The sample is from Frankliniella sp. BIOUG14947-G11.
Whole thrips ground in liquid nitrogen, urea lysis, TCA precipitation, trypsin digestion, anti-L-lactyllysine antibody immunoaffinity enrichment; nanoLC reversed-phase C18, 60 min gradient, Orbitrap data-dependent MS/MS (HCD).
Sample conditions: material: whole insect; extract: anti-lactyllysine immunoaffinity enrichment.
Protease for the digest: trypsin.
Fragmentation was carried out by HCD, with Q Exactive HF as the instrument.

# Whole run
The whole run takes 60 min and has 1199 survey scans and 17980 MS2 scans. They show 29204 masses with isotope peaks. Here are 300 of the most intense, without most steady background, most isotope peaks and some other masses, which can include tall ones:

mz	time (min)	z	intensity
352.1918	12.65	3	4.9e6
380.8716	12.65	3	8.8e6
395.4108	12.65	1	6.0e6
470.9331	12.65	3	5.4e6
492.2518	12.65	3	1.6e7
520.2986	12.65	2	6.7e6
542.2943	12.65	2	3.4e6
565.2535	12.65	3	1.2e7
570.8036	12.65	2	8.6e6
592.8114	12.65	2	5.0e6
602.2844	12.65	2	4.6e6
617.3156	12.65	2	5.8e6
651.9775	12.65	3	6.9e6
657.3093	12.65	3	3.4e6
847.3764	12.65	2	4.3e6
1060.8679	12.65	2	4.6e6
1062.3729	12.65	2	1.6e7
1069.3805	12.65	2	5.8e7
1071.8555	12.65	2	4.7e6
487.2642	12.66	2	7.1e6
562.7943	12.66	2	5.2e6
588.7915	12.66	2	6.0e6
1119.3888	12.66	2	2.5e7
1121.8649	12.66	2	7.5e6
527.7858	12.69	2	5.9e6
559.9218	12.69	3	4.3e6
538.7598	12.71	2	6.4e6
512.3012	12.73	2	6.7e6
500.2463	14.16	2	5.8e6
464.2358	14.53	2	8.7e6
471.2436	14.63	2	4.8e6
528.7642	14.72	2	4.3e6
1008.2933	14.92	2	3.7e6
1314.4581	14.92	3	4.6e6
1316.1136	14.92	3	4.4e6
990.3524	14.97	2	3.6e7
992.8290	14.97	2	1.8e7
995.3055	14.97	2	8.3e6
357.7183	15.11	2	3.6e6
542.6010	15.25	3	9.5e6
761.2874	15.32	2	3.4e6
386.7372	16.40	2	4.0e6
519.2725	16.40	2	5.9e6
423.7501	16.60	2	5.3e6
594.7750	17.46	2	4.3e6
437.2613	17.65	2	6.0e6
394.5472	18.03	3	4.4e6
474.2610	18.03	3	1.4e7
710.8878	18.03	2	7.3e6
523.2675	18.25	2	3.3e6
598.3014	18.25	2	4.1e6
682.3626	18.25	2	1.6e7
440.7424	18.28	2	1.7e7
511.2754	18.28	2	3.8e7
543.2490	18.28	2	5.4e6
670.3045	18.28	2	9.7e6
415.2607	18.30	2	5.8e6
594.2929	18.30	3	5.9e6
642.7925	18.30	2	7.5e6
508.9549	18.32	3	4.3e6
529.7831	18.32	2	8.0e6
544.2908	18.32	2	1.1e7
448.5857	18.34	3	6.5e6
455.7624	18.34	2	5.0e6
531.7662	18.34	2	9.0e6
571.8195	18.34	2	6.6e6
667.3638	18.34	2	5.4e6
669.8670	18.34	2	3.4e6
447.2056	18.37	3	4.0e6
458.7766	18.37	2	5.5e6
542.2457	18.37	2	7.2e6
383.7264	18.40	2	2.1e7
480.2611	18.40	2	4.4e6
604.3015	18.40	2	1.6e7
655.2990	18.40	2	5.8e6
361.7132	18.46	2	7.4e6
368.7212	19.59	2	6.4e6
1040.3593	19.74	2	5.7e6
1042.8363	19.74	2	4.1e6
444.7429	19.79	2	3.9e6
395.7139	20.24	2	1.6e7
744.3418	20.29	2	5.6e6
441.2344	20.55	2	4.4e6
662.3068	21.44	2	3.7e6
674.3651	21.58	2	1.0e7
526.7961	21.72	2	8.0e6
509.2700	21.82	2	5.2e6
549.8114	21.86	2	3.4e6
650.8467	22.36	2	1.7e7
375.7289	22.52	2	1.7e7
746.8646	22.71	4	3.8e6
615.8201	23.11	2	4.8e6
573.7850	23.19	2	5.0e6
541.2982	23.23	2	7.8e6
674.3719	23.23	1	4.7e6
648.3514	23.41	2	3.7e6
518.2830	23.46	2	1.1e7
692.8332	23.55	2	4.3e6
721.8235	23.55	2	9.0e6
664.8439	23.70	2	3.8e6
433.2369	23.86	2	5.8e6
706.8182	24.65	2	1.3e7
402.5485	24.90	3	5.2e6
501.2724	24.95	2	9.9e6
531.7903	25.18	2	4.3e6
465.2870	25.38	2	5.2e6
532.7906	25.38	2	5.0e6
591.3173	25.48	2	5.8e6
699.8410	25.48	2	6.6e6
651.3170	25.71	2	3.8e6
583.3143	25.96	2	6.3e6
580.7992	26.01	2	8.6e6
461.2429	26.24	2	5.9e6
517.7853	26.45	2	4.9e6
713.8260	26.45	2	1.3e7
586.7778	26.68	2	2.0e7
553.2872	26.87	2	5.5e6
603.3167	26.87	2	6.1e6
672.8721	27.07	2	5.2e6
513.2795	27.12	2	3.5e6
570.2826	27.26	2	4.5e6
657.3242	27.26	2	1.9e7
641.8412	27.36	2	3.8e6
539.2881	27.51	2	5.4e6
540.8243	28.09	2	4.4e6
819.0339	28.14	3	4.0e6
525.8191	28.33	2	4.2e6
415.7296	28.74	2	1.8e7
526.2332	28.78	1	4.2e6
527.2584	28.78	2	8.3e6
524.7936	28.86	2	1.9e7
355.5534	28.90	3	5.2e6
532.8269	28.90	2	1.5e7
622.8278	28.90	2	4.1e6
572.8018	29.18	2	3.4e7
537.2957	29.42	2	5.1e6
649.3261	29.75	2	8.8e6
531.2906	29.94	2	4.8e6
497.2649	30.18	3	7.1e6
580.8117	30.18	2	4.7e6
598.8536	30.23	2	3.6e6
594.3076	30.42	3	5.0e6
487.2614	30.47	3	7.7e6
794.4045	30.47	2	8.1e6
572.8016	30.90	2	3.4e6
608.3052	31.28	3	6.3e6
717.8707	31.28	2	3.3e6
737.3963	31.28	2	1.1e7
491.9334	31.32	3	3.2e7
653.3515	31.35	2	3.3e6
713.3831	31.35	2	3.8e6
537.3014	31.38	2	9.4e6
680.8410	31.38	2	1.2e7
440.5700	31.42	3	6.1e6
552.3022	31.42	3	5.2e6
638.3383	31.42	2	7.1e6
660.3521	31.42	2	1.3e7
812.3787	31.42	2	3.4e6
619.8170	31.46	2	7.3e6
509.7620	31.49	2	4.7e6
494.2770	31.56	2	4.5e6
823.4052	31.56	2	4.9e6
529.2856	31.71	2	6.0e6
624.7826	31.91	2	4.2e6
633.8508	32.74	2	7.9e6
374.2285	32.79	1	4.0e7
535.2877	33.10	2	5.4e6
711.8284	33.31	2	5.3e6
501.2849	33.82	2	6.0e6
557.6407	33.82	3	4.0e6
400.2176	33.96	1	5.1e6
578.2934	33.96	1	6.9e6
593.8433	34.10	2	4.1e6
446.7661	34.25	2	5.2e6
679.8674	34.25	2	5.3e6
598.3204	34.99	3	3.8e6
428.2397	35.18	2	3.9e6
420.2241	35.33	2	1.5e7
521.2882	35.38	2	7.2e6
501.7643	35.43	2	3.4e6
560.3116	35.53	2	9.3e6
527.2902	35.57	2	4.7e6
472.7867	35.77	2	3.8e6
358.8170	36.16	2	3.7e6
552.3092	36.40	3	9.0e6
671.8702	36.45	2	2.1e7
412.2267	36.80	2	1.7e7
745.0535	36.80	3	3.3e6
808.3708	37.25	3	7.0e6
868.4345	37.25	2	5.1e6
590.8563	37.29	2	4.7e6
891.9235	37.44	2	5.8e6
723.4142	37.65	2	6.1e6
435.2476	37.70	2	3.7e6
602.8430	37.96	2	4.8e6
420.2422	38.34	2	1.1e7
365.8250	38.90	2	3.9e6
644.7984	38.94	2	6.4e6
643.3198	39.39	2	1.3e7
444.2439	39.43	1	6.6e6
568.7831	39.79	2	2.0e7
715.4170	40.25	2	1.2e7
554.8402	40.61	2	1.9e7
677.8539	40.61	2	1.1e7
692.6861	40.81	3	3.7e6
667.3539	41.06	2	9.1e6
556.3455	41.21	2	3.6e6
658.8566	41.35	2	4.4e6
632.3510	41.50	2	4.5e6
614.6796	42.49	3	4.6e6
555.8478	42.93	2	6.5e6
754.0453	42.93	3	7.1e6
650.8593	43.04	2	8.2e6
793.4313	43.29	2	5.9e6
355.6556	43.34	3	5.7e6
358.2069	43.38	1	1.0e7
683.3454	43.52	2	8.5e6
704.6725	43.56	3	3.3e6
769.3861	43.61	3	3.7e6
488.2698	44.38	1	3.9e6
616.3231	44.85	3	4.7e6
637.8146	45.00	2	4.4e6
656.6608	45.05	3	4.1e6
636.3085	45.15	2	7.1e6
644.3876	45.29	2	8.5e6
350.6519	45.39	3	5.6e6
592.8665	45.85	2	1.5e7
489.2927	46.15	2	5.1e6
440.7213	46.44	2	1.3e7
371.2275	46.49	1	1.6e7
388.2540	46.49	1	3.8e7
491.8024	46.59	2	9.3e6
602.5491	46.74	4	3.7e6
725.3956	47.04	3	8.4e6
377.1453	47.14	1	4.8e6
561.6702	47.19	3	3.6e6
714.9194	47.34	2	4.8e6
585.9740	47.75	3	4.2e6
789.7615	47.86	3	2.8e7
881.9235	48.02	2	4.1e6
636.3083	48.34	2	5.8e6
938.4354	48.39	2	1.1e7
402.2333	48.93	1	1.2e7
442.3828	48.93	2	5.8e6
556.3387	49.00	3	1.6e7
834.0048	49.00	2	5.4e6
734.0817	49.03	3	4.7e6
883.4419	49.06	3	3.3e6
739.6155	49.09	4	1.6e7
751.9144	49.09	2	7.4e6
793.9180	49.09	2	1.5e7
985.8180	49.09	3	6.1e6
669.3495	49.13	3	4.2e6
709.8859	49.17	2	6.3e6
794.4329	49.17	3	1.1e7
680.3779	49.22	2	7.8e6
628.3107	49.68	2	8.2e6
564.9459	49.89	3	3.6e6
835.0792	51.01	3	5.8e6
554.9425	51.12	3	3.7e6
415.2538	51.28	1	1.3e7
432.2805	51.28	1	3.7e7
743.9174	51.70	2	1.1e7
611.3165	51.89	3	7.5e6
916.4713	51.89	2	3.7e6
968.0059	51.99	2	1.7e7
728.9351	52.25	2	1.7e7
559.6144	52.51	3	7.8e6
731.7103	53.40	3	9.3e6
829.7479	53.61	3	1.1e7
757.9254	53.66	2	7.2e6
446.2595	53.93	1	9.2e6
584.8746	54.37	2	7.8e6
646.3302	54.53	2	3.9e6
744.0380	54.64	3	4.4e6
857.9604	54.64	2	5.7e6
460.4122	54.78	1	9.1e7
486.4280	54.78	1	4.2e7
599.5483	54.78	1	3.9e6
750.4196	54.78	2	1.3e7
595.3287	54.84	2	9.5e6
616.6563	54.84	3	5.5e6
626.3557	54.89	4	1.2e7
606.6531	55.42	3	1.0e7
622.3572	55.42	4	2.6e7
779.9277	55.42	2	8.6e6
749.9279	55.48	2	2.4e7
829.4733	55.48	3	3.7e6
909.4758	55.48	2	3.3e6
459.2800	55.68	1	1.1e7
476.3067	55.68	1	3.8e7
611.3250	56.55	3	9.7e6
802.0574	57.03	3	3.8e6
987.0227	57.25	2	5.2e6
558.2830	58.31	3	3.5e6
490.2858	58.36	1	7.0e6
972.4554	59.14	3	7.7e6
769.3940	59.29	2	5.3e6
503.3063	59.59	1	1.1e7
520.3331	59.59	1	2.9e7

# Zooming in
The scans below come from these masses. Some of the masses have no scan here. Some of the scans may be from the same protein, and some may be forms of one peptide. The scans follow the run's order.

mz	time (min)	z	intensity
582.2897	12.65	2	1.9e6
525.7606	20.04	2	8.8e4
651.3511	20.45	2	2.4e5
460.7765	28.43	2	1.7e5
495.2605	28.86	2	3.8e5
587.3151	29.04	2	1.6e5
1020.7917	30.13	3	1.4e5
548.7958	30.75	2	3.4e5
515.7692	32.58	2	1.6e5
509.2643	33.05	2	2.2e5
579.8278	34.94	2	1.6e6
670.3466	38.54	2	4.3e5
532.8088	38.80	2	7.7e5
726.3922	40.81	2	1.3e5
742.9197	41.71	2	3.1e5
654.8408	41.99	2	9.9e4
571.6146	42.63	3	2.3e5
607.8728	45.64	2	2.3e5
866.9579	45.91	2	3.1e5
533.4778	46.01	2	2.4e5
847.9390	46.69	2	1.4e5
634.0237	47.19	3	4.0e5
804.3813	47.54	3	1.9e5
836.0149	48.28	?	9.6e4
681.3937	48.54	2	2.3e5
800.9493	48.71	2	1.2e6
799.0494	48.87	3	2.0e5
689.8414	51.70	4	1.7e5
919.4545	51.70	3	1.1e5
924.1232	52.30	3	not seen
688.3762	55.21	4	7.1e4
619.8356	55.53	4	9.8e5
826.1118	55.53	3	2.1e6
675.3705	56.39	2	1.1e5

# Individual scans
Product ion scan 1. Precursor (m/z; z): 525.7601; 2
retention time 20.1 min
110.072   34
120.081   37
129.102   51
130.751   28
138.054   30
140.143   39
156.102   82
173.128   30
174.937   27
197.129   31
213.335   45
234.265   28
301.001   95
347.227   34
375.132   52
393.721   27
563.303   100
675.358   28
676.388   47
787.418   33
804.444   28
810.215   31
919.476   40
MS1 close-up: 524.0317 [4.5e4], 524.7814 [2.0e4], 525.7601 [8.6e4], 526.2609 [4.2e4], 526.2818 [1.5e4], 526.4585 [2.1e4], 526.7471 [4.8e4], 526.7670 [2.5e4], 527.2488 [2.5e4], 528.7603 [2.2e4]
First choice: MDQISEK[Lactyl]K 0.85; else anything else 0.15
From: Spectrin beta chain (LOC113203990, A0A9C6XBU1, Frankliniella occidentalis)
Assigned peaks:
129.102	y(1)-H2O
347.227	y(2)
375.132	b(3)
393.721	y(6)-H2O++
563.303	y(4)
676.388	y(5)
787.418	y(6)-NH3
804.444	y(6)
919.476	y(7)

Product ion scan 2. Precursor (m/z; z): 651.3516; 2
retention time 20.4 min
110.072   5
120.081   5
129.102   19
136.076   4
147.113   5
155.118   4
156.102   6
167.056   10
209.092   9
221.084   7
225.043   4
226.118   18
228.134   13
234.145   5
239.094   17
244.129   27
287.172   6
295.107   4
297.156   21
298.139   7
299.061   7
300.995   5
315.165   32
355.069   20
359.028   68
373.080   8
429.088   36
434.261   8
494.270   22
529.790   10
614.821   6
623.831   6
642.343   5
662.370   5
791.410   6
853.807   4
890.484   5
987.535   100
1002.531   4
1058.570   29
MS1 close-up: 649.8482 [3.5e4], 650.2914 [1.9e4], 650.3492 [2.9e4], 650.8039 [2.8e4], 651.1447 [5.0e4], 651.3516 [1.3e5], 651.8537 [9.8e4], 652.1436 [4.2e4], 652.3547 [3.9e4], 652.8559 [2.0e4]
First choice: DKAPVEEVK[Lactyl]SK 0.90
From: Muscle-specific protein 300 kDa (LOC113208293, A0A9C6WVU9, Frankliniella occidentalis)
Assigned peaks:
129.102	y(1)-H2O
147.113	y(1)
226.118	b(2)-H2O
234.145	y(2)
244.129	b(2)
287.172	a(3)
297.156	b(3)-H2O
298.139	b(3)-NH3
315.165	b(3)
434.261	y(3)
494.270	y(8)++
529.790	y(9)++
642.343	p-H2O++
662.370	y(5)
791.410	y(6)
890.484	y(7)
987.535	y(8)
1058.570	y(9)

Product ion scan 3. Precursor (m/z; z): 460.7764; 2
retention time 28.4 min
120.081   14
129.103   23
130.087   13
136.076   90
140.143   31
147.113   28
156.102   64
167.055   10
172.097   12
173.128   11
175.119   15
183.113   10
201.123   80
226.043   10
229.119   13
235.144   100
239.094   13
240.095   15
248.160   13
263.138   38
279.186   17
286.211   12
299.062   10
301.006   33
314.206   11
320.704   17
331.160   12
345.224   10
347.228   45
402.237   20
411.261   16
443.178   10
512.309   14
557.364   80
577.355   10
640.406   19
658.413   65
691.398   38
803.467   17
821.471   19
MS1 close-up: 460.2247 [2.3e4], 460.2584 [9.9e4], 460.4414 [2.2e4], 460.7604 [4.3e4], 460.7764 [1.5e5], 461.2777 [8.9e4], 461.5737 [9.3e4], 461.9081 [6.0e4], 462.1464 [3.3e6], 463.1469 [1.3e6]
First choice: VYTPLK[Lactyl]K 0.90
From: Aminopeptidase (LOC113202215, A0A6J1RSW6, Frankliniella occidentalis)
Assigned peaks:
129.103	y(1)-H2O
130.087	y(1)-NH3
136.076	immonium Y
147.113	y(1)
235.144	a(2)
263.138	b(2)
279.186	y(4)++
286.211	internal LK[Lactyl]-CO
314.206	internal LK[Lactyl]
320.704	y(5)-H2O++
347.228	y(2)
402.237	y(6)-H2O++
411.261	internal PLK[Lactyl]
512.309	internal TPLK[Lactyl]
557.364	y(4)
640.406	y(5)-H2O
658.413	y(5)
803.467	y(6)-H2O
821.471	y(6)

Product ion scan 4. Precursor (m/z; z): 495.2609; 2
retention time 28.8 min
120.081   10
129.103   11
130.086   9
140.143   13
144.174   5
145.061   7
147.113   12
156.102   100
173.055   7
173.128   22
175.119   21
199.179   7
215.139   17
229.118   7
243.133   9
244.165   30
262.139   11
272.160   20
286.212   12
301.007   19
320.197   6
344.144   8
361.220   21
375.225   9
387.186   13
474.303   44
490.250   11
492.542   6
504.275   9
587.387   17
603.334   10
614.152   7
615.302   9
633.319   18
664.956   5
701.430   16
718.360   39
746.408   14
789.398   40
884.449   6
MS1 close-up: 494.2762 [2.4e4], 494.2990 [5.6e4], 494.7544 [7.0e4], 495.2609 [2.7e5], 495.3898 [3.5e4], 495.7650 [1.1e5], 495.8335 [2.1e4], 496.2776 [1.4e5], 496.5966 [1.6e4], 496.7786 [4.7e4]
First choice: K[Lactyl]ADIDLDK 0.90
From: Small ribosomal subunit protein uS13 (LOC113214035, A0A6J1T628, Frankliniella occidentalis)
Assigned peaks:
129.103	y(1)-H2O
130.086	y(1)-NH3
147.113	y(1)
173.128	a(1)
244.165	a(2)
262.139	y(2)
272.160	b(2)
344.144	internal DID
375.225	y(3)
387.186	b(3)
490.250	y(4)
603.334	y(5)
615.302	b(5)
718.360	y(6)
789.398	y(7)

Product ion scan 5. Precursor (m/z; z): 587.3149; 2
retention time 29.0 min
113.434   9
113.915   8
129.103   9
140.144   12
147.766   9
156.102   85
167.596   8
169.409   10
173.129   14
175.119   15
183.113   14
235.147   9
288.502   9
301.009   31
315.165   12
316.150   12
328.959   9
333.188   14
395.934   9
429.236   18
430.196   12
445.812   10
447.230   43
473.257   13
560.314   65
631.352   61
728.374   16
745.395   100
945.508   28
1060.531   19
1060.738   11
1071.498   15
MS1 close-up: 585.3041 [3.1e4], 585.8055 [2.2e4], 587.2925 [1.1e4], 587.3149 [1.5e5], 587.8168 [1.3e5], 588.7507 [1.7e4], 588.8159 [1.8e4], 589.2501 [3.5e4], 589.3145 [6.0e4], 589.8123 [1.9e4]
First choice: LDK[Lactyl]NAINSAR 0.90
From: pectin lyase (KUF71_018746, A0AAE1GSY8, Frankliniella fusca)
Assigned peaks:
175.119	y(1)
315.165	internal K[Lactyl]N
316.150	internal DK[Lactyl]
333.188	y(3)
429.236	b(3)
430.196	internal DK[Lactyl]N
447.230	y(4)
473.257	y(8)++
560.314	y(5)
631.352	y(6)
728.374	y(7)-NH3
745.395	y(7)
945.508	y(8)
1060.531	y(9)

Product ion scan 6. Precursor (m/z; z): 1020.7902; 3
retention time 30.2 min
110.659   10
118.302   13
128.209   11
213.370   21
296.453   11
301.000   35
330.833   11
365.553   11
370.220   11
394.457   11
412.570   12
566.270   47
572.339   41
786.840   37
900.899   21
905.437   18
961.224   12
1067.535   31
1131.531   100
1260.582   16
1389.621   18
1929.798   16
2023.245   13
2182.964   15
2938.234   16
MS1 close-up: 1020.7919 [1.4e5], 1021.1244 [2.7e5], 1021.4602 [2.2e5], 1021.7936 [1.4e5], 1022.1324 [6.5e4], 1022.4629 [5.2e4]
First choice: VQRPDGSEQTTEEDVEEPEDAM[Oxidation]PK[Lactyl]GAK 0.40; else anything else 0.60
From: Muscle-specific protein 300 kDa (LOC113208293, A0A9C6WVU9, Frankliniella occidentalis), if the peptide is right
Assigned peaks:
566.270	y(10)++
572.339	y(5)
786.840	b(14)++
900.899	b(16)++
905.437	y(8)
1067.535	y(10)-CH4SO
1131.531	y(10)
1260.582	y(11)
1389.621	y(12)

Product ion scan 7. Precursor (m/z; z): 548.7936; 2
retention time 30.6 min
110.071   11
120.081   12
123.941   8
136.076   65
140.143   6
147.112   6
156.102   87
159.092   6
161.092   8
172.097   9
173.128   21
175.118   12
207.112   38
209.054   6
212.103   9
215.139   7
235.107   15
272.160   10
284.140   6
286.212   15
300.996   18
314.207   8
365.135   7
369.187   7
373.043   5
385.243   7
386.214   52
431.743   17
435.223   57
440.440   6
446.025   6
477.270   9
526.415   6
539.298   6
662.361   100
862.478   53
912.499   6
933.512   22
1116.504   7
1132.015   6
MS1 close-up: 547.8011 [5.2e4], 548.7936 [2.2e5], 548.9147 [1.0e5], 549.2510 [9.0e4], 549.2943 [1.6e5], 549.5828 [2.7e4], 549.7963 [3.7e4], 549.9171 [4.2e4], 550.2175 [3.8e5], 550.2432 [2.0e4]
First choice: YAK[Lactyl]LYPNR 0.90
From: G protein-coupled receptor kinase (LOC113204646, A0A9C6WY75, Frankliniella occidentalis)
Assigned peaks:
136.076	immonium Y
175.118	y(1)
207.112	a(2)
212.103	internal PN
235.107	b(2)
272.160	internal AK[Lactyl]
286.212	internal K[Lactyl]L-CO
314.207	internal K[Lactyl]L
369.187	y(3)-NH3
385.243	internal AK[Lactyl]L
386.214	y(3)
431.743	y(6)++
435.223	b(3)
477.270	internal K[Lactyl]LY
662.361	y(5)
862.478	y(6)
933.512	y(7)

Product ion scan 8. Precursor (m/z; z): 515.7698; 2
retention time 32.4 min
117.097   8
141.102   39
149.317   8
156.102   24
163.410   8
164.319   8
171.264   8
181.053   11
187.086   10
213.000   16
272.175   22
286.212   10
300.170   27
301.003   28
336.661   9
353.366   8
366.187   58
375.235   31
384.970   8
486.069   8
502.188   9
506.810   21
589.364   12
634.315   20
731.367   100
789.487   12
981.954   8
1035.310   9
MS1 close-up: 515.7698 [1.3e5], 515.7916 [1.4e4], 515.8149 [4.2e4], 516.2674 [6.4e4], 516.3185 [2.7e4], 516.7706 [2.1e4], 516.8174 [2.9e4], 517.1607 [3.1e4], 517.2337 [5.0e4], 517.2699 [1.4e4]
First choice: LWPSGDK[Lactyl]R 0.40; else anything else 0.60
From: Bifunctional phosphoribosylaminoimidazole carboxylase/phosphoribosylaminoimidazole succinocarboxamide synthetase (LOC113205894, A0A6J1SA13, Frankliniella occidentalis), if the peptide is right
Assigned peaks:
272.175	a(2)
300.170	b(2)
366.187	y(6)++
375.235	y(2)
634.315	y(5)
731.367	y(6)

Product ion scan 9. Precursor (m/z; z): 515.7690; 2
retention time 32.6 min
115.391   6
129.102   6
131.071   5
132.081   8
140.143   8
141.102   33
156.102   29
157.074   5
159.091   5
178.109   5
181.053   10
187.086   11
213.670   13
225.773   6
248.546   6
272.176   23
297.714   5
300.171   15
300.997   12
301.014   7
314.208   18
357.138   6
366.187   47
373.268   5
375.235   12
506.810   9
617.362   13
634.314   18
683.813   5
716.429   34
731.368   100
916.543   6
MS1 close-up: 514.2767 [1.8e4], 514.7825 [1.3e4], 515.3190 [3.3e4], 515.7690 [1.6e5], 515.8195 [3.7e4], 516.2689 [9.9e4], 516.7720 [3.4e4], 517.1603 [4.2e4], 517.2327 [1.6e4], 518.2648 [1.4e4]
First choice: LWPSGDK[Lactyl]R 0.40; else anything else 0.60
From: Bifunctional phosphoribosylaminoimidazole carboxylase/phosphoribosylaminoimidazole succinocarboxamide synthetase (LOC113205894, A0A6J1SA13, Frankliniella occidentalis), if the peptide is right
Assigned peaks:
159.091	immonium W
272.176	a(2)
300.171	b(2)
357.138	internal PSGD
366.187	y(6)++
375.235	y(2)
634.314	y(5)
731.368	y(6)

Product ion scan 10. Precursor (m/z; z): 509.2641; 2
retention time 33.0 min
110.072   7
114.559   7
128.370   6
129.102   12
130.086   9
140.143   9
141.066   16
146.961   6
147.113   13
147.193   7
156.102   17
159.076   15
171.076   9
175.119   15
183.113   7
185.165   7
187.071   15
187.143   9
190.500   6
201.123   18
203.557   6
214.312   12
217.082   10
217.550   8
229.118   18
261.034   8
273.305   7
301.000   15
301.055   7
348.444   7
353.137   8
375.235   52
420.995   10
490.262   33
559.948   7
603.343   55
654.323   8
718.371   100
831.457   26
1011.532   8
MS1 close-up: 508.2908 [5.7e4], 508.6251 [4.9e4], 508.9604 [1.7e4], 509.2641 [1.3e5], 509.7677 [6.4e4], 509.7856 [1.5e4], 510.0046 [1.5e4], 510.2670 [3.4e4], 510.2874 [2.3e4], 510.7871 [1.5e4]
First choice: ADIDLDK[Lactyl]R 0.90
From: Small ribosomal subunit protein uS13 (LOC113214035, A0A6J1T628, Frankliniella occidentalis)
Assigned peaks:
159.076	a(2)
175.119	y(1)
187.071	b(2)
201.123	internal DI-CO
229.118	internal DI
375.235	y(2)
490.262	y(3)
603.343	y(4)
718.371	y(5)
831.457	y(6)

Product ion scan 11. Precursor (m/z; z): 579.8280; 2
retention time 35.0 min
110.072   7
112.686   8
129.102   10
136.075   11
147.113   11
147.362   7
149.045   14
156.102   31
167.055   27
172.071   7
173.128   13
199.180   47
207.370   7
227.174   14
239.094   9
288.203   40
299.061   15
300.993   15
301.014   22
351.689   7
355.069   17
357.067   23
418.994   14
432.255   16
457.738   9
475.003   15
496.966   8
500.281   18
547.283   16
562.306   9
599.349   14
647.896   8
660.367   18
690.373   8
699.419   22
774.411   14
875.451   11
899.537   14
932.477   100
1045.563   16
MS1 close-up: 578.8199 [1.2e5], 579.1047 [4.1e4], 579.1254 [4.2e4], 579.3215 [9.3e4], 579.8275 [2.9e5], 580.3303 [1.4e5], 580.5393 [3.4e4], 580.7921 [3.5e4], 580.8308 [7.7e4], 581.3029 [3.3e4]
First choice: ILGTNIDGK[Lactyl]R 0.90
From: Small ribosomal subunit protein uS13 (LOC113214035, A0A6J1T628, Frankliniella occidentalis)
Assigned peaks:
199.180	a(2)
227.174	b(2)
432.255	y(3)
457.738	y(8)-H2O++
547.283	y(4)
660.367	y(5)
774.411	y(6)
875.451	y(7)
932.477	y(8)
1045.563	y(9)

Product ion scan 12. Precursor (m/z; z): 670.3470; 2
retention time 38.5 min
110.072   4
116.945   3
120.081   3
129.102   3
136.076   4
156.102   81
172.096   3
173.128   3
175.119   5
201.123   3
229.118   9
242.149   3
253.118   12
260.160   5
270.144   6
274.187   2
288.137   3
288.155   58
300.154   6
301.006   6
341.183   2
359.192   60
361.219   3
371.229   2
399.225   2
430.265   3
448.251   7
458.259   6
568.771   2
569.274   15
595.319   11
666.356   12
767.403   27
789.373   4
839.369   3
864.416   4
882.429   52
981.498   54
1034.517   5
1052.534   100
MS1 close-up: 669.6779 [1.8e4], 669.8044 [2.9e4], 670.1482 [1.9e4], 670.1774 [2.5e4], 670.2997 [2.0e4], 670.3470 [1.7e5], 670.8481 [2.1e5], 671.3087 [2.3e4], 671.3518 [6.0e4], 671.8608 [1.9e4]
First choice: SK[Lactyl]AVDTAFSSVR 0.90
From: Cuticle protein LPCP-23-like (LOC113213463, A0A6J1T5W8, Frankliniella occidentalis)
Assigned peaks:
120.081	immonium F
175.119	y(1)
260.160	a(2)
270.144	b(2)-H2O
274.187	y(2)
288.155	b(2)
341.183	b(3)-H2O
359.192	b(3)
361.219	y(3)
371.229	internal K[Lactyl]AV
430.265	a(4)
448.251	y(4)
458.259	b(4)
595.319	y(5)
666.356	y(6)
767.403	y(7)
864.416	y(8)-H2O
882.429	y(8)
981.498	y(9)
1034.517	y(10)-H2O
1052.534	y(10)

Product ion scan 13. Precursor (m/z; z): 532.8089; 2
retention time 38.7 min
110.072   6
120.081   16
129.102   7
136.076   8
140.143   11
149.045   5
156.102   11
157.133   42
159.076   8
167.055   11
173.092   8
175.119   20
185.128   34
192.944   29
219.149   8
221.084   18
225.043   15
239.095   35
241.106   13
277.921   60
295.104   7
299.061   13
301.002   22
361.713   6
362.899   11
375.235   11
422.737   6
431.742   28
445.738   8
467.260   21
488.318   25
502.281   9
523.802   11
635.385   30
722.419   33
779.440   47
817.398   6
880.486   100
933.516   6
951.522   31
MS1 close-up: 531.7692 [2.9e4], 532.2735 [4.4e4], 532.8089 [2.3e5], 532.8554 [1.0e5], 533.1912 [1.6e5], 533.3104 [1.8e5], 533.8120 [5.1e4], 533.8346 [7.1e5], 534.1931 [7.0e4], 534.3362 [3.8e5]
First choice: LATGSFLK[Lactyl]R 0.90
From: Bifunctional phosphoribosylaminoimidazole carboxylase/phosphoribosylaminoimidazole succinocarboxamide synthetase (LOC113205894, A0A6J1SA13, Frankliniella occidentalis)
Assigned peaks:
120.081	immonium F
157.133	a(2)
159.076	internal TG
173.092	internal AT
175.119	y(1)
185.128	b(2)
361.713	y(5)++
375.235	y(2)
431.742	y(7)-H2O++
467.260	y(8)-H2O++
488.318	y(3)
523.802	p-H2O++
635.385	y(4)
722.419	y(5)
779.440	y(6)
880.486	y(7)
933.516	y(8)-H2O
951.522	y(8)

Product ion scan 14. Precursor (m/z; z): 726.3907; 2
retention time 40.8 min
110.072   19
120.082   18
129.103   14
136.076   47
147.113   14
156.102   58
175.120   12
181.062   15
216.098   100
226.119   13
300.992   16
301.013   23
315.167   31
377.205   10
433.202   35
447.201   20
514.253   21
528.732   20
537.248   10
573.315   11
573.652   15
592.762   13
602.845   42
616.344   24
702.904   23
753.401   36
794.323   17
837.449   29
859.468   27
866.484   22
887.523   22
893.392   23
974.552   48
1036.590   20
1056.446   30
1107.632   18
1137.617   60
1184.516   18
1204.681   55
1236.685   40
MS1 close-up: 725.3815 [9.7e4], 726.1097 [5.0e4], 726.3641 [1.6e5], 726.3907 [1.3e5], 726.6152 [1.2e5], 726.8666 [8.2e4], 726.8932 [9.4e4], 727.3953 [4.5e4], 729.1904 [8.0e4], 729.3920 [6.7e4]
First choice: SQVYSGLQEK[Lactyl]IK 0.40; else anything else 0.60
From: Golgin subfamily A member 4 isoform X1 (LOC113211411, A0A9C6X6S6, Frankliniella occidentalis), if the peptide is right
Assigned peaks:
129.103	y(1)-H2O
136.076	immonium Y
147.113	y(1)
216.098	b(2)
315.167	b(3)
887.523	y(7)
974.552	y(8)
1137.617	y(9)
1236.685	y(10)

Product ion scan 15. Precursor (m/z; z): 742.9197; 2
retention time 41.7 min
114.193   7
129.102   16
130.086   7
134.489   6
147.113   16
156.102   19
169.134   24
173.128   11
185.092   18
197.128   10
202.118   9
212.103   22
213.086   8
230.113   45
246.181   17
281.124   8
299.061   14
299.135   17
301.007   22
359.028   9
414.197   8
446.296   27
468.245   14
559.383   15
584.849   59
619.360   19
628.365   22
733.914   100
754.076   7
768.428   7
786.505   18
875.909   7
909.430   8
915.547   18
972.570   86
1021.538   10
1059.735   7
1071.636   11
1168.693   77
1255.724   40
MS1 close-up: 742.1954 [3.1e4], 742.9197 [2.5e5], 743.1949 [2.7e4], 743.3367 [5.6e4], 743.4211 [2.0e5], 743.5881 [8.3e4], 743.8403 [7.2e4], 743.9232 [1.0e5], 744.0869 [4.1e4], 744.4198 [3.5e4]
First choice: QTSPVGENIIK[Lactyl]VK 0.90
From: Muscle-specific protein 300 kDa (LOC113208293, A0A9C6WVU9, Frankliniella occidentalis)
Assigned peaks:
129.102	y(1)-H2O
130.086	y(1)-NH3
147.113	y(1)
169.134	internal PV-CO
185.092	internal SP
197.128	internal PV
202.118	a(2)
212.103	b(2)-H2O
213.086	b(2)-NH3
230.113	b(2)
246.181	y(2)
299.135	b(3)-H2O
414.197	b(4)
446.296	y(3)
559.383	y(4)
584.849	y(10)++
619.360	y(11)-H2O++
628.365	y(11)++
733.914	p-H2O++
786.505	y(6)
909.430	b(9)-NH3
915.547	y(7)
972.570	y(8)
1021.538	b(10)-H2O
1071.636	y(9)
1168.693	y(10)
1255.724	y(11)

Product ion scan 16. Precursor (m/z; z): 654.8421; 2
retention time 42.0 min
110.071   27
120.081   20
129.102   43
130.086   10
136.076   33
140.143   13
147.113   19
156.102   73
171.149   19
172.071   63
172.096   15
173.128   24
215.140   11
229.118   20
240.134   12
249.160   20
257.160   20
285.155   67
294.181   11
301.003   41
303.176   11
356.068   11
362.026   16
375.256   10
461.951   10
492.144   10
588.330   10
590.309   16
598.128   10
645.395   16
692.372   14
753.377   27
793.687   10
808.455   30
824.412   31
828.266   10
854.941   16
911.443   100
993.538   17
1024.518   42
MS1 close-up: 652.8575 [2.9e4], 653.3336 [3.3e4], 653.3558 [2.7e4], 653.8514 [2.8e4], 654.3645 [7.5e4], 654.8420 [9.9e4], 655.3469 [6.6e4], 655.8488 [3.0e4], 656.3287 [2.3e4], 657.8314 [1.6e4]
First choice: GNLLSAYK[Lactyl]DQK 0.90
From: Spectrin beta chain (LOC113203990, A0A9C6XBU1, Frankliniella occidentalis)
Assigned peaks:
129.102	y(1)-H2O
130.086	y(1)-NH3
136.076	immonium Y
147.113	y(1)
172.071	b(2)
257.160	a(3)
285.155	b(3)
590.309	y(4)
753.377	y(5)
824.412	y(6)
911.443	y(7)

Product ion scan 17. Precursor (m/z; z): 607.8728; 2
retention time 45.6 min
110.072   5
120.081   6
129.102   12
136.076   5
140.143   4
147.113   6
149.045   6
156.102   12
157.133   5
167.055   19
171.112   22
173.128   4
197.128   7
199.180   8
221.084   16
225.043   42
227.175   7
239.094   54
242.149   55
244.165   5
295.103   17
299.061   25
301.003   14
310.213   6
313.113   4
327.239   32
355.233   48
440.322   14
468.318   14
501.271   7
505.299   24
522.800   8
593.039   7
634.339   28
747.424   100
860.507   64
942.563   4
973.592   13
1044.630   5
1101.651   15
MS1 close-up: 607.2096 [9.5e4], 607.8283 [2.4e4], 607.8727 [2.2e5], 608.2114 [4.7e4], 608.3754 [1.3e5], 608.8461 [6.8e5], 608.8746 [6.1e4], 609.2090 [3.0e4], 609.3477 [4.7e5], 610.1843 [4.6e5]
First choice: LGALIIEGK[Lactyl]TK 0.90
From: Bifunctional phosphoribosylaminoimidazole carboxylase/phosphoribosylaminoimidazole succinocarboxamide synthetase (LOC113205894, A0A6J1SA13, Frankliniella occidentalis)
Assigned peaks:
129.102	y(1)-H2O
147.113	y(1)
171.112	b(2)
199.180	internal LI-CO
227.175	internal LI
242.149	b(3)
327.239	a(4)
355.233	b(4)
440.322	a(5)
468.318	b(5)
505.299	y(4)
634.339	y(5)
747.424	y(6)
860.507	y(7)
973.592	y(8)
1044.630	y(9)
1101.651	y(10)

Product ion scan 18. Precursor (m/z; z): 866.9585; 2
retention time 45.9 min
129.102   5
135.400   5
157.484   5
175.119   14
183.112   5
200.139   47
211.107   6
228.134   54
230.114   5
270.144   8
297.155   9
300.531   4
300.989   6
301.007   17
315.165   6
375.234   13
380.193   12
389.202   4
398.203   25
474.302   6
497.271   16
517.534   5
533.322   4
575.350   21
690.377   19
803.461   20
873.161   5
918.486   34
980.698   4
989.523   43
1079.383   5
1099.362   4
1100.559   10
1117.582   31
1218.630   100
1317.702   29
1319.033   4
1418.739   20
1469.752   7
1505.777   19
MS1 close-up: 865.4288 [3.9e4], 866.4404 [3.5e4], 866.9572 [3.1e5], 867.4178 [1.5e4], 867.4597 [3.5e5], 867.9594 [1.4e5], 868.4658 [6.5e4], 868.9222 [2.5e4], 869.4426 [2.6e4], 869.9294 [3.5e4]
First choice: NLSTVTQADLDTVK[Lactyl]R 0.90
From: Bifunctional phosphoribosylaminoimidazole carboxylase/phosphoribosylaminoimidazole succinocarboxamide synthetase (LOC113205894, A0A6J1SA13, Frankliniella occidentalis)
Assigned peaks:
175.119	y(1)
200.139	a(2)
211.107	b(2)-NH3
228.134	b(2)
230.114	internal TQ
297.155	b(3)-H2O
315.165	b(3)
375.234	y(2)
389.202	internal STVT
398.203	b(4)-H2O
474.302	y(3)
497.271	b(5)-H2O
575.350	y(4)
690.377	y(5)
803.461	y(6)
918.486	y(7)
989.523	y(8)
1100.559	y(9)-NH3
1117.582	y(9)
1218.630	y(10)
1317.702	y(11)
1418.739	y(12)
1505.777	y(13)

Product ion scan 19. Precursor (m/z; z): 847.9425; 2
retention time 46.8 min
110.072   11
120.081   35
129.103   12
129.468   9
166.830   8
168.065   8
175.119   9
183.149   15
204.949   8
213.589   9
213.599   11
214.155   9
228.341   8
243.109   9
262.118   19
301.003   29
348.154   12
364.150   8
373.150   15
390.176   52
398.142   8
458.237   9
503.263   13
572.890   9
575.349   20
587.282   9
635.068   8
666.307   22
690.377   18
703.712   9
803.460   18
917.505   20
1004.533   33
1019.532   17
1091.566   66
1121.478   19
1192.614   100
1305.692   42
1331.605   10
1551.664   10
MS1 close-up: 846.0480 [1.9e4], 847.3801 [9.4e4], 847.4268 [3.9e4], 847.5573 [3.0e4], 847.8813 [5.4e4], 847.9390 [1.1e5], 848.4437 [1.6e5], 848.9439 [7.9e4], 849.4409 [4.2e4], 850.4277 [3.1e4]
First choice: FNQLTSSNLDSK[Lactyl]LR 0.90
From: Small ribosomal subunit protein uS13 (LOC113214035, A0A6J1T628, Frankliniella occidentalis)
Assigned peaks:
120.081	immonium F
175.119	y(1)
243.109	internal NQ
262.118	b(2)
373.150	b(3)-NH3
390.176	b(3)
503.263	b(4)
575.349	y(4)
587.282	b(5)-NH3
690.377	y(5)
803.460	y(6)
917.505	y(7)
1004.533	y(8)
1091.566	y(9)
1192.614	y(10)
1305.692	y(11)

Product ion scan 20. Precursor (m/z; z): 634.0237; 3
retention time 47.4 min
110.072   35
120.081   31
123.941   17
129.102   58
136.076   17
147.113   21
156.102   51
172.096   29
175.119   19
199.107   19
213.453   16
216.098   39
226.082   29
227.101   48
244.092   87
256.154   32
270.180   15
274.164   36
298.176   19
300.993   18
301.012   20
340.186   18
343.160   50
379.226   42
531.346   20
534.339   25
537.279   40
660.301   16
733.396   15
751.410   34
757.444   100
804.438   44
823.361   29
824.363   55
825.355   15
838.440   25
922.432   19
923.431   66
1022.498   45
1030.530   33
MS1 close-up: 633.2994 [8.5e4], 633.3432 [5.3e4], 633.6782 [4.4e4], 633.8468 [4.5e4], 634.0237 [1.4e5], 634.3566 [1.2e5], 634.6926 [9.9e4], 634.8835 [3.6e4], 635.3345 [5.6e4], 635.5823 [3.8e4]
First choice: ASGAHLPVAPEIPEAIK[Lactyl]K 0.40; else anything else 0.60
From: Endocuticle structural glycoprotein ABD-5-like (LOC113203059, A0A6J1RYB6, Frankliniella occidentalis), if the peptide is right
Assigned peaks:
110.072	immonium H
129.102	y(1)-H2O
147.113	y(1)
216.098	b(3)
340.186	internal PEI
379.226	y(6)++
531.346	y(4)
537.279	b(6)
733.396	b(8)
757.444	y(6)
804.438	b(9)
1030.530	b(11)

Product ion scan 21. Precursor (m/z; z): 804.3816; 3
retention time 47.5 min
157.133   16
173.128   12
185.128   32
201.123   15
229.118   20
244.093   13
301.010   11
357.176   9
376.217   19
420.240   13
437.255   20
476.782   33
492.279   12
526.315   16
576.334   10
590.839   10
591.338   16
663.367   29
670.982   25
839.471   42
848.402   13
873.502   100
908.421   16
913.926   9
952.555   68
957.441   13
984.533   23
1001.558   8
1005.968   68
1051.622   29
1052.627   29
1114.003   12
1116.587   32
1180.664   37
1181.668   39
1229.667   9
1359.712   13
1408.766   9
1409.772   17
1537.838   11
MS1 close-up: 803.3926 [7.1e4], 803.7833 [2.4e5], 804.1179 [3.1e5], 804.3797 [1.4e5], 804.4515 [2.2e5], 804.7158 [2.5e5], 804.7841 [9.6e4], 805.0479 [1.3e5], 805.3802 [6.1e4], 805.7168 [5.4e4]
First choice: LATDPSMTKSYHLGQTEFNDR 0.65; else LATDPSM[Oxidation]SK[Lactyl]SFHLGQTEFNGR 0.20; else anything else 0.15
The fragments do not clearly separate these candidates.
Assigned peaks (first sequence):
157.133	a(2)
185.128	b(2)
848.402	y(14)++
913.926	y(15)++
957.441	y(16)++
1005.968	y(17)++
1114.003	y(19)++

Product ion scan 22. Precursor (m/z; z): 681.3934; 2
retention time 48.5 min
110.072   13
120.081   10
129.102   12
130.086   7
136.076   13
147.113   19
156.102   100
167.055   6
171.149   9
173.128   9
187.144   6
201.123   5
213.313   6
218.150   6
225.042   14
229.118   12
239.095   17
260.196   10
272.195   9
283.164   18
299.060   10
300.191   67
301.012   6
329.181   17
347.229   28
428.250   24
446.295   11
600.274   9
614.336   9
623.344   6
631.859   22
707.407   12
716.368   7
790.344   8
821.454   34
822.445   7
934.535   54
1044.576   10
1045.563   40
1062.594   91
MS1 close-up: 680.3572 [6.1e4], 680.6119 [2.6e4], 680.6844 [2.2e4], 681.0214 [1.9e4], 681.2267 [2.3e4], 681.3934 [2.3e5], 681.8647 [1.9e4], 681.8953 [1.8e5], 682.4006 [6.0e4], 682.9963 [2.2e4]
First choice: VK[Lactyl]QLNNFVSLK 0.90
From: Bifunctional phosphoribosylaminoimidazole carboxylase/phosphoribosylaminoimidazole succinocarboxamide synthetase (LOC113205894, A0A6J1SA13, Frankliniella occidentalis)
Assigned peaks:
120.081	immonium F
129.102	y(1)-H2O
130.086	y(1)-NH3
147.113	y(1)
173.128	internal SL-CO
201.123	internal SL
260.196	y(2)
272.195	a(2)
283.164	b(2)-NH3
300.191	b(2)
329.181	internal K[Lactyl]Q
347.229	y(3)
428.250	b(3)
446.295	y(4)
623.344	y(10)-NH3++
631.859	y(10)++
707.407	y(6)
821.454	y(7)
934.535	y(8)
1044.576	y(9)-H2O
1045.563	y(9)-NH3
1062.594	y(9)

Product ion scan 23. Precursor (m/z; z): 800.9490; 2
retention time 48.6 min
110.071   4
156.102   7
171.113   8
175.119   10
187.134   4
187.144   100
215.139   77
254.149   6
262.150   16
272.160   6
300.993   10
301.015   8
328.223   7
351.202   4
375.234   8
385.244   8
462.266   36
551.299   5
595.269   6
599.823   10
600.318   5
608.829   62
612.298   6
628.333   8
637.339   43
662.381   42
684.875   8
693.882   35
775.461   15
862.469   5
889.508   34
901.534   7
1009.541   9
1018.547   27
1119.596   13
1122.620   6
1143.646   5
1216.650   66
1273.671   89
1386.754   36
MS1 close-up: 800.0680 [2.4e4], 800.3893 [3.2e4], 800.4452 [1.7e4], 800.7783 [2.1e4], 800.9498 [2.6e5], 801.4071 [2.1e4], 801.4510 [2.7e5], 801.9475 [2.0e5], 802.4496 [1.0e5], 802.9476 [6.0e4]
First choice: TILGPTENIK[Lactyl]SISR 0.90
From: Mitochondrial-processing peptidase subunit beta (LOC113203431, A0A9C6U1P3, Frankliniella occidentalis)
Assigned peaks:
171.113	internal LG
175.119	y(1)
187.144	a(2)
215.139	b(2)
262.150	y(2)
328.223	b(3)
375.234	y(3)
385.244	b(4)
462.266	y(4)
551.299	y(9)-H2O++
599.823	y(10)-H2O++
600.318	y(10)-NH3++
608.829	y(10)++
628.333	y(11)-H2O++
637.339	y(11)++
662.381	y(5)
684.875	y(12)-H2O++
693.882	y(12)++
775.461	y(6)
889.508	y(7)
1018.547	y(8)
1119.596	y(9)
1216.650	y(10)
1273.671	y(11)
1386.754	y(12)

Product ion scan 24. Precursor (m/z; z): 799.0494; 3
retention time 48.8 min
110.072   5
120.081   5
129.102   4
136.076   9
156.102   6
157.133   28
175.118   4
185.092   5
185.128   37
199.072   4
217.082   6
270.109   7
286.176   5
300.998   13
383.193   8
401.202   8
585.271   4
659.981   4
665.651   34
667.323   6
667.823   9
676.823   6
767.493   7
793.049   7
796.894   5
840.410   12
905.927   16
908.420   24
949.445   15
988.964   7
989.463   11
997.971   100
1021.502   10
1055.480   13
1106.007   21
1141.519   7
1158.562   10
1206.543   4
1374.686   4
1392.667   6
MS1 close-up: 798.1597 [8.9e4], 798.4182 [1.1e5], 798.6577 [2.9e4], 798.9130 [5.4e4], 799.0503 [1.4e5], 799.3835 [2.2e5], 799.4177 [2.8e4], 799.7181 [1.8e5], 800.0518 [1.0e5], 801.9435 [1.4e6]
First choice: LATDPSMSK[Lactyl]SFHLGQTEFNGR 0.90
From: Fasciclin-1 (LOC113212539, A0A9C6U5D6, Frankliniella occidentalis)
Assigned peaks:
110.072	immonium H
120.081	immonium F
157.133	a(2)
175.118	y(1)
185.092	internal PS
185.128	b(2)
199.072	internal TD-H2O
217.082	internal TD
286.176	b(3)
383.193	b(4)-H2O
401.202	b(4)
793.049	p-H2O+++
796.894	y(13)++
840.410	y(14)++
905.927	y(15)++
908.420	y(8)
949.445	y(16)++
988.964	y(17)-H2O++
989.463	y(17)-NH3++
997.971	y(17)++
1021.502	y(9)
1055.480	y(18)++
1106.007	y(19)++
1141.519	y(20)++
1158.562	y(10)
1392.667	y(12)

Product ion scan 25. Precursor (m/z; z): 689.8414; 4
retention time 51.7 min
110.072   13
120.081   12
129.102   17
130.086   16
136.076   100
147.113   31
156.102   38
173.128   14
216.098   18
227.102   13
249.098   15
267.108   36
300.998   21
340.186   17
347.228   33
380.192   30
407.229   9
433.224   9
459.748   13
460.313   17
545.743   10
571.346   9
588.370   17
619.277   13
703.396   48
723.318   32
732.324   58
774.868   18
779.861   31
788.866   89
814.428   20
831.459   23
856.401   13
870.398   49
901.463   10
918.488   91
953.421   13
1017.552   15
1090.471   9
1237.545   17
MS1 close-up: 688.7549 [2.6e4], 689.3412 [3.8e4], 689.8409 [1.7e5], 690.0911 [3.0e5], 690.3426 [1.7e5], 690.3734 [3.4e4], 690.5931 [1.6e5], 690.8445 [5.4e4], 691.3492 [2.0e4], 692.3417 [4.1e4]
First choice: EHITEEDVHFPELYVSQDQLK[Lactyl]K 0.90
From: Muscle-specific protein 300 kDa (LOC113208293, A0A9C6WVU9, Frankliniella occidentalis)
Assigned peaks:
110.072	immonium H
120.081	immonium F
129.102	y(1)-H2O
130.086	y(1)-NH3
136.076	immonium Y
147.113	y(1)
216.098	internal SQ
227.102	internal PE
249.098	b(2)-H2O
267.108	b(2)
340.186	internal PEL
347.228	y(2)
380.192	b(3)
407.229	y(6)-H2O++
459.748	y(7)++
460.313	y(3)
545.743	b(9)++
571.346	y(4)-NH3
588.370	y(4)
619.277	b(10)++
703.396	y(5)
723.318	b(12)-H2O++
732.324	b(12)++
779.861	b(13)-H2O++
788.866	b(13)++
814.428	y(6)-NH3
831.459	y(6)
870.398	b(14)++
901.463	y(7)-NH3
918.488	y(7)
953.421	b(8)
1017.552	y(8)
1090.471	b(9)
1237.545	b(10)

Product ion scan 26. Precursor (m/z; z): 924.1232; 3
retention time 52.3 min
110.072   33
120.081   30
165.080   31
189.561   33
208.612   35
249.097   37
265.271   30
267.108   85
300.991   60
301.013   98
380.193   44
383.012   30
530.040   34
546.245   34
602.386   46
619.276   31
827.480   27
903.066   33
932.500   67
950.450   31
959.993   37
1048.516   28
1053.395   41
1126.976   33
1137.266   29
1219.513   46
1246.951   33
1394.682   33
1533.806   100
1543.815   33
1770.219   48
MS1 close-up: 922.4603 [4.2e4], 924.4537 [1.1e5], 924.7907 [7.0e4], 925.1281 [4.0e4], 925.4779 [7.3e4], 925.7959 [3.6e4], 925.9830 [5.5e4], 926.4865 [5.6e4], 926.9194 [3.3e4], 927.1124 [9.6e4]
First choice: none found

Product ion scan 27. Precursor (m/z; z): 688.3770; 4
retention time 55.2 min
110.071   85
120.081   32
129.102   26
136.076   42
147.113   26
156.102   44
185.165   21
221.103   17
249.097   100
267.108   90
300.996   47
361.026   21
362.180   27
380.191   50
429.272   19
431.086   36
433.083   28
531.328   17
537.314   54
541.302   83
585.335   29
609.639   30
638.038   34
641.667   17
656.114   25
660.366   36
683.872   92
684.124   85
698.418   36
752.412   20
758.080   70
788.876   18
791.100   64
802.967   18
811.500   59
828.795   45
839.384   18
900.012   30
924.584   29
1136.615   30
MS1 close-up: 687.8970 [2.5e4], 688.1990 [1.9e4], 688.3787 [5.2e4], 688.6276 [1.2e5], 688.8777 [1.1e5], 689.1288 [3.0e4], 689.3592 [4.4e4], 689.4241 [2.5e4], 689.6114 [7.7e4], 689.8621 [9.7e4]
First choice: EHIVSTGDIGHDLTTIHLLLTK[Lactyl]HK 0.85; else anything else 0.15
From: Spectrin beta chain (LOC113203990, A0A9C6XBU1, Frankliniella occidentalis)
Assigned peaks:
110.071	immonium H
129.102	y(1)-H2O
147.113	y(1)
249.097	b(2)-H2O
267.108	b(2)
362.180	b(3)-H2O
380.191	b(3)
429.272	internal LTTI
531.328	y(8)++
585.335	y(4)
609.639	b(17)+++
638.038	y(16)+++
656.114	y(23)++++
683.872	p-H2O++++
684.124	p-NH3++++
698.418	y(5)
758.080	y(20)+++
788.876	b(15)++
791.100	y(21)+++
802.967	y(13)++
811.500	y(6)
828.795	y(22)+++
839.384	b(8)
900.012	y(15)++
924.584	y(7)
1136.615	y(20)++

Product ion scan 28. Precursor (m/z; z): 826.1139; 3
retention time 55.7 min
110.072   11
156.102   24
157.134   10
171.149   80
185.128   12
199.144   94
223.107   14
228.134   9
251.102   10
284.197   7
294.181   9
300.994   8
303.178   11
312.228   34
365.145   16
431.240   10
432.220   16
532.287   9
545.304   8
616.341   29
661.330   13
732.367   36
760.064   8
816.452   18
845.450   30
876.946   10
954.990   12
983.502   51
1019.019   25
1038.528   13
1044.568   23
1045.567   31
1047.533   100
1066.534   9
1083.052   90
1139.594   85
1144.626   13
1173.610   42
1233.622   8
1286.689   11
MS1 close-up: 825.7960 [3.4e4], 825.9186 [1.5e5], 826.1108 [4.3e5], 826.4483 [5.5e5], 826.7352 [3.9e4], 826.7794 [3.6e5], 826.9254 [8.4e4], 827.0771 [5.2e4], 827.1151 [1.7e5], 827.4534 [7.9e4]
First choice: VVLAGAGGVDHNELVK[Lactyl]LAETHFK 0.90
From: Mitochondrial-processing peptidase subunit beta (LOC113203431, A0A9C6U1P3, Frankliniella occidentalis)
Assigned peaks:
110.072	immonium H
157.134	internal LA-CO
171.149	a(2)
185.128	internal LA
199.144	b(2)
284.197	internal VLA
294.181	y(2)
312.228	b(3)
431.240	y(3)
532.287	y(4)
661.330	y(5)
732.367	y(6)
760.064	y(21)+++
845.450	y(7)
876.946	y(14)++
954.990	y(16)++
983.502	y(17)++
1019.019	y(18)++
1038.528	y(19)-H2O++
1045.567	y(8)
1047.533	y(19)++
1083.052	y(20)++
1139.594	y(21)++
1144.626	y(9)

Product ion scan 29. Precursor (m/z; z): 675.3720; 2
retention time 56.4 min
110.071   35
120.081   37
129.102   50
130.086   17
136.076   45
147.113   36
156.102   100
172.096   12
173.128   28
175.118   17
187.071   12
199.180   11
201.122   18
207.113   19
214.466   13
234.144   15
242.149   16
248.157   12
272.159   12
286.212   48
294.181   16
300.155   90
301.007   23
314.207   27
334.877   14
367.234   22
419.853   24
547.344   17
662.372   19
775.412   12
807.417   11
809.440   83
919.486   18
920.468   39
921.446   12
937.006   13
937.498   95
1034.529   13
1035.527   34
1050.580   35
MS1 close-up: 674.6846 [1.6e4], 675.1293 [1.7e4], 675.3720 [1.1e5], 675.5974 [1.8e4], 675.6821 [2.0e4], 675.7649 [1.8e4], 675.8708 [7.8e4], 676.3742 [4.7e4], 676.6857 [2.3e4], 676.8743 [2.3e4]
First choice: ADLIQFDK[Lactyl]LSK 0.90
From: Spectrin beta chain (LOC113203990, A0A9C6XBU1, Frankliniella occidentalis)
Assigned peaks:
120.081	immonium F
129.102	y(1)-H2O
130.086	y(1)-NH3
147.113	y(1)
173.128	internal LS-CO
187.071	b(2)
201.122	internal LS
234.144	y(2)
242.149	internal IQ
272.159	a(3)
286.212	internal K[Lactyl]L-CO
300.155	b(3)
314.207	internal K[Lactyl]L
547.344	y(4)
662.372	y(5)
809.440	y(6)
919.486	y(7)-H2O
920.468	y(7)-NH3
937.498	y(7)
1050.580	y(8)

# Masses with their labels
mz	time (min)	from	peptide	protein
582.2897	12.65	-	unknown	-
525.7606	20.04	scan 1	MDQISEK[Lactyl]K	Spectrin beta chain (A0A9C6XBU1)
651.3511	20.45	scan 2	DKAPVEEVK[Lactyl]SK	Muscle-specific protein 300 kDa (A0A9C6WVU9)
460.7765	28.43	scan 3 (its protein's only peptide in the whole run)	VYTPLK[Lactyl]K	Aminopeptidase (A0A6J1RSW6) (rests on one peptide)
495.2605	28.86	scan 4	K[Lactyl]ADIDLDK	Small ribosomal subunit protein uS13 (A0A6J1T628)
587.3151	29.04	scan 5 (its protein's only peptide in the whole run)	LDK[Lactyl]NAINSAR	pectin lyase (A0AAE1GSY8) (rests on one peptide)
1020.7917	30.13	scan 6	VQRPDGSEQTTEEDVEEPEDAM[Oxidation]PK[Lactyl]GAK (only a guess)	Muscle-specific protein 300 kDa (A0A9C6WVU9), if the peptide is right
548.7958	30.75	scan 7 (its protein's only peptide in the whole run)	YAK[Lactyl]LYPNR	G protein-coupled receptor kinase (A0A9C6WY75) (rests on one peptide)
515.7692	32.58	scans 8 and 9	LWPSGDK[Lactyl]R (only a guess)	Bifunctional phosphoribosylaminoimidazole carboxylase/phosphoribosylaminoimidazole succinocarboxamide synthetase (A0A6J1SA13), if the peptide is right
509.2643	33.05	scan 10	ADIDLDK[Lactyl]R	Small ribosomal subunit protein uS13 (A0A6J1T628)
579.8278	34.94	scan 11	ILGTNIDGK[Lactyl]R	Small ribosomal subunit protein uS13 (A0A6J1T628)
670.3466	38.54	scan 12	SK[Lactyl]AVDTAFSSVR	Cuticle protein LPCP-23-like (A0A6J1T5W8)
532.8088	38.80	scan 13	LATGSFLK[Lactyl]R	Bifunctional phosphoribosylaminoimidazole carboxylase/phosphoribosylaminoimidazole succinocarboxamide synthetase (A0A6J1SA13)
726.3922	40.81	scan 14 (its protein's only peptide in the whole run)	SQVYSGLQEK[Lactyl]IK (only a guess)	Golgin subfamily A member 4 isoform X1 (A0A9C6X6S6), if the peptide is right (rests on one peptide)
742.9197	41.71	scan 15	QTSPVGENIIK[Lactyl]VK	Muscle-specific protein 300 kDa (A0A9C6WVU9)
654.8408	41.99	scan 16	GNLLSAYK[Lactyl]DQK	Spectrin beta chain (A0A9C6XBU1)
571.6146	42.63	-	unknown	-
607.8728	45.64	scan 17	LGALIIEGK[Lactyl]TK	Bifunctional phosphoribosylaminoimidazole carboxylase/phosphoribosylaminoimidazole succinocarboxamide synthetase (A0A6J1SA13)
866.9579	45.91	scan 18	NLSTVTQADLDTVK[Lactyl]R	Bifunctional phosphoribosylaminoimidazole carboxylase/phosphoribosylaminoimidazole succinocarboxamide synthetase (A0A6J1SA13)
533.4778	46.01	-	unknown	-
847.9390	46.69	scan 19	FNQLTSSNLDSK[Lactyl]LR	Small ribosomal subunit protein uS13 (A0A6J1T628)
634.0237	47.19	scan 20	ASGAHLPVAPEIPEAIK[Lactyl]K (only a guess)	Endocuticle structural glycoprotein ABD-5-like (A0A6J1RYB6), if the peptide is right
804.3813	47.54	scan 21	LATDPSMTKSYHLGQTEFNDR (uncertain)	-
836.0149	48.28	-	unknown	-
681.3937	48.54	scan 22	VK[Lactyl]QLNNFVSLK	Bifunctional phosphoribosylaminoimidazole carboxylase/phosphoribosylaminoimidazole succinocarboxamide synthetase (A0A6J1SA13)
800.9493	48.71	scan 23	TILGPTENIK[Lactyl]SISR	Mitochondrial-processing peptidase subunit beta (A0A9C6U1P3)
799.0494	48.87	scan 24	LATDPSMSK[Lactyl]SFHLGQTEFNGR	Fasciclin-1 (A0A9C6U5D6)
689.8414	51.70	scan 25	EHITEEDVHFPELYVSQDQLK[Lactyl]K	Muscle-specific protein 300 kDa (A0A9C6WVU9)
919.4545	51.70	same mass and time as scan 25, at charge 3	EHITEEDVHFPELYVSQDQLK[Lactyl]K	Muscle-specific protein 300 kDa (A0A9C6WVU9)
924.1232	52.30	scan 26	unknown	-
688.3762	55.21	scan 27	EHIVSTGDIGHDLTTIHLLLTK[Lactyl]HK	Spectrin beta chain (A0A9C6XBU1)
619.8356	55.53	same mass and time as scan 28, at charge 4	VVLAGAGGVDHNELVK[Lactyl]LAETHFK	Mitochondrial-processing peptidase subunit beta (A0A9C6U1P3)
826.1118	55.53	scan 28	VVLAGAGGVDHNELVK[Lactyl]LAETHFK	Mitochondrial-processing peptidase subunit beta (A0A9C6U1P3)
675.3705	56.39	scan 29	ADLIQFDK[Lactyl]LSK	Spectrin beta chain (A0A9C6XBU1)

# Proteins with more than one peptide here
- Scans 1, 16, 27 and 29: 4 peptides of Spectrin beta chain (LOC113203990, A0A9C6XBU1, Frankliniella occidentalis). These scans cover residues 211-221, 656-679, 1455-1462 and 2297-2307 of its 2410 residues.
- Scans 2, 15 and 25: 3 peptides of Muscle-specific protein 300 kDa (LOC113208293, A0A9C6WVU9, Frankliniella occidentalis). These scans cover residues 2070-2080, 2096-2108 and 2194-2215 of its 5665 residues. Scan 6 may belong here too.
- Scans 4, 10, 11 and 19: 4 peptides of Small ribosomal subunit protein uS13 (LOC113214035, A0A6J1T628, Frankliniella occidentalis). These scans cover residues 15-24, 47-55 and 95-108 of its 152 residues.
- Scans 13, 17, 18 and 22: 4 peptides of Bifunctional phosphoribosylaminoimidazole carboxylase/phosphoribosylaminoimidazole succinocarboxamide synthetase (LOC113205894, A0A6J1SA13, Frankliniella occidentalis). These scans cover residues 11-21, 105-113, 234-248 and 404-414 of its 425 residues. Scans 8 and 9 may belong here too.
- Scans 23 and 28: 2 peptides of Mitochondrial-processing peptidase subunit beta (LOC113203431, A0A9C6U1P3, Frankliniella occidentalis). These scans cover residues 197-210 and 226-248 of its 475 residues.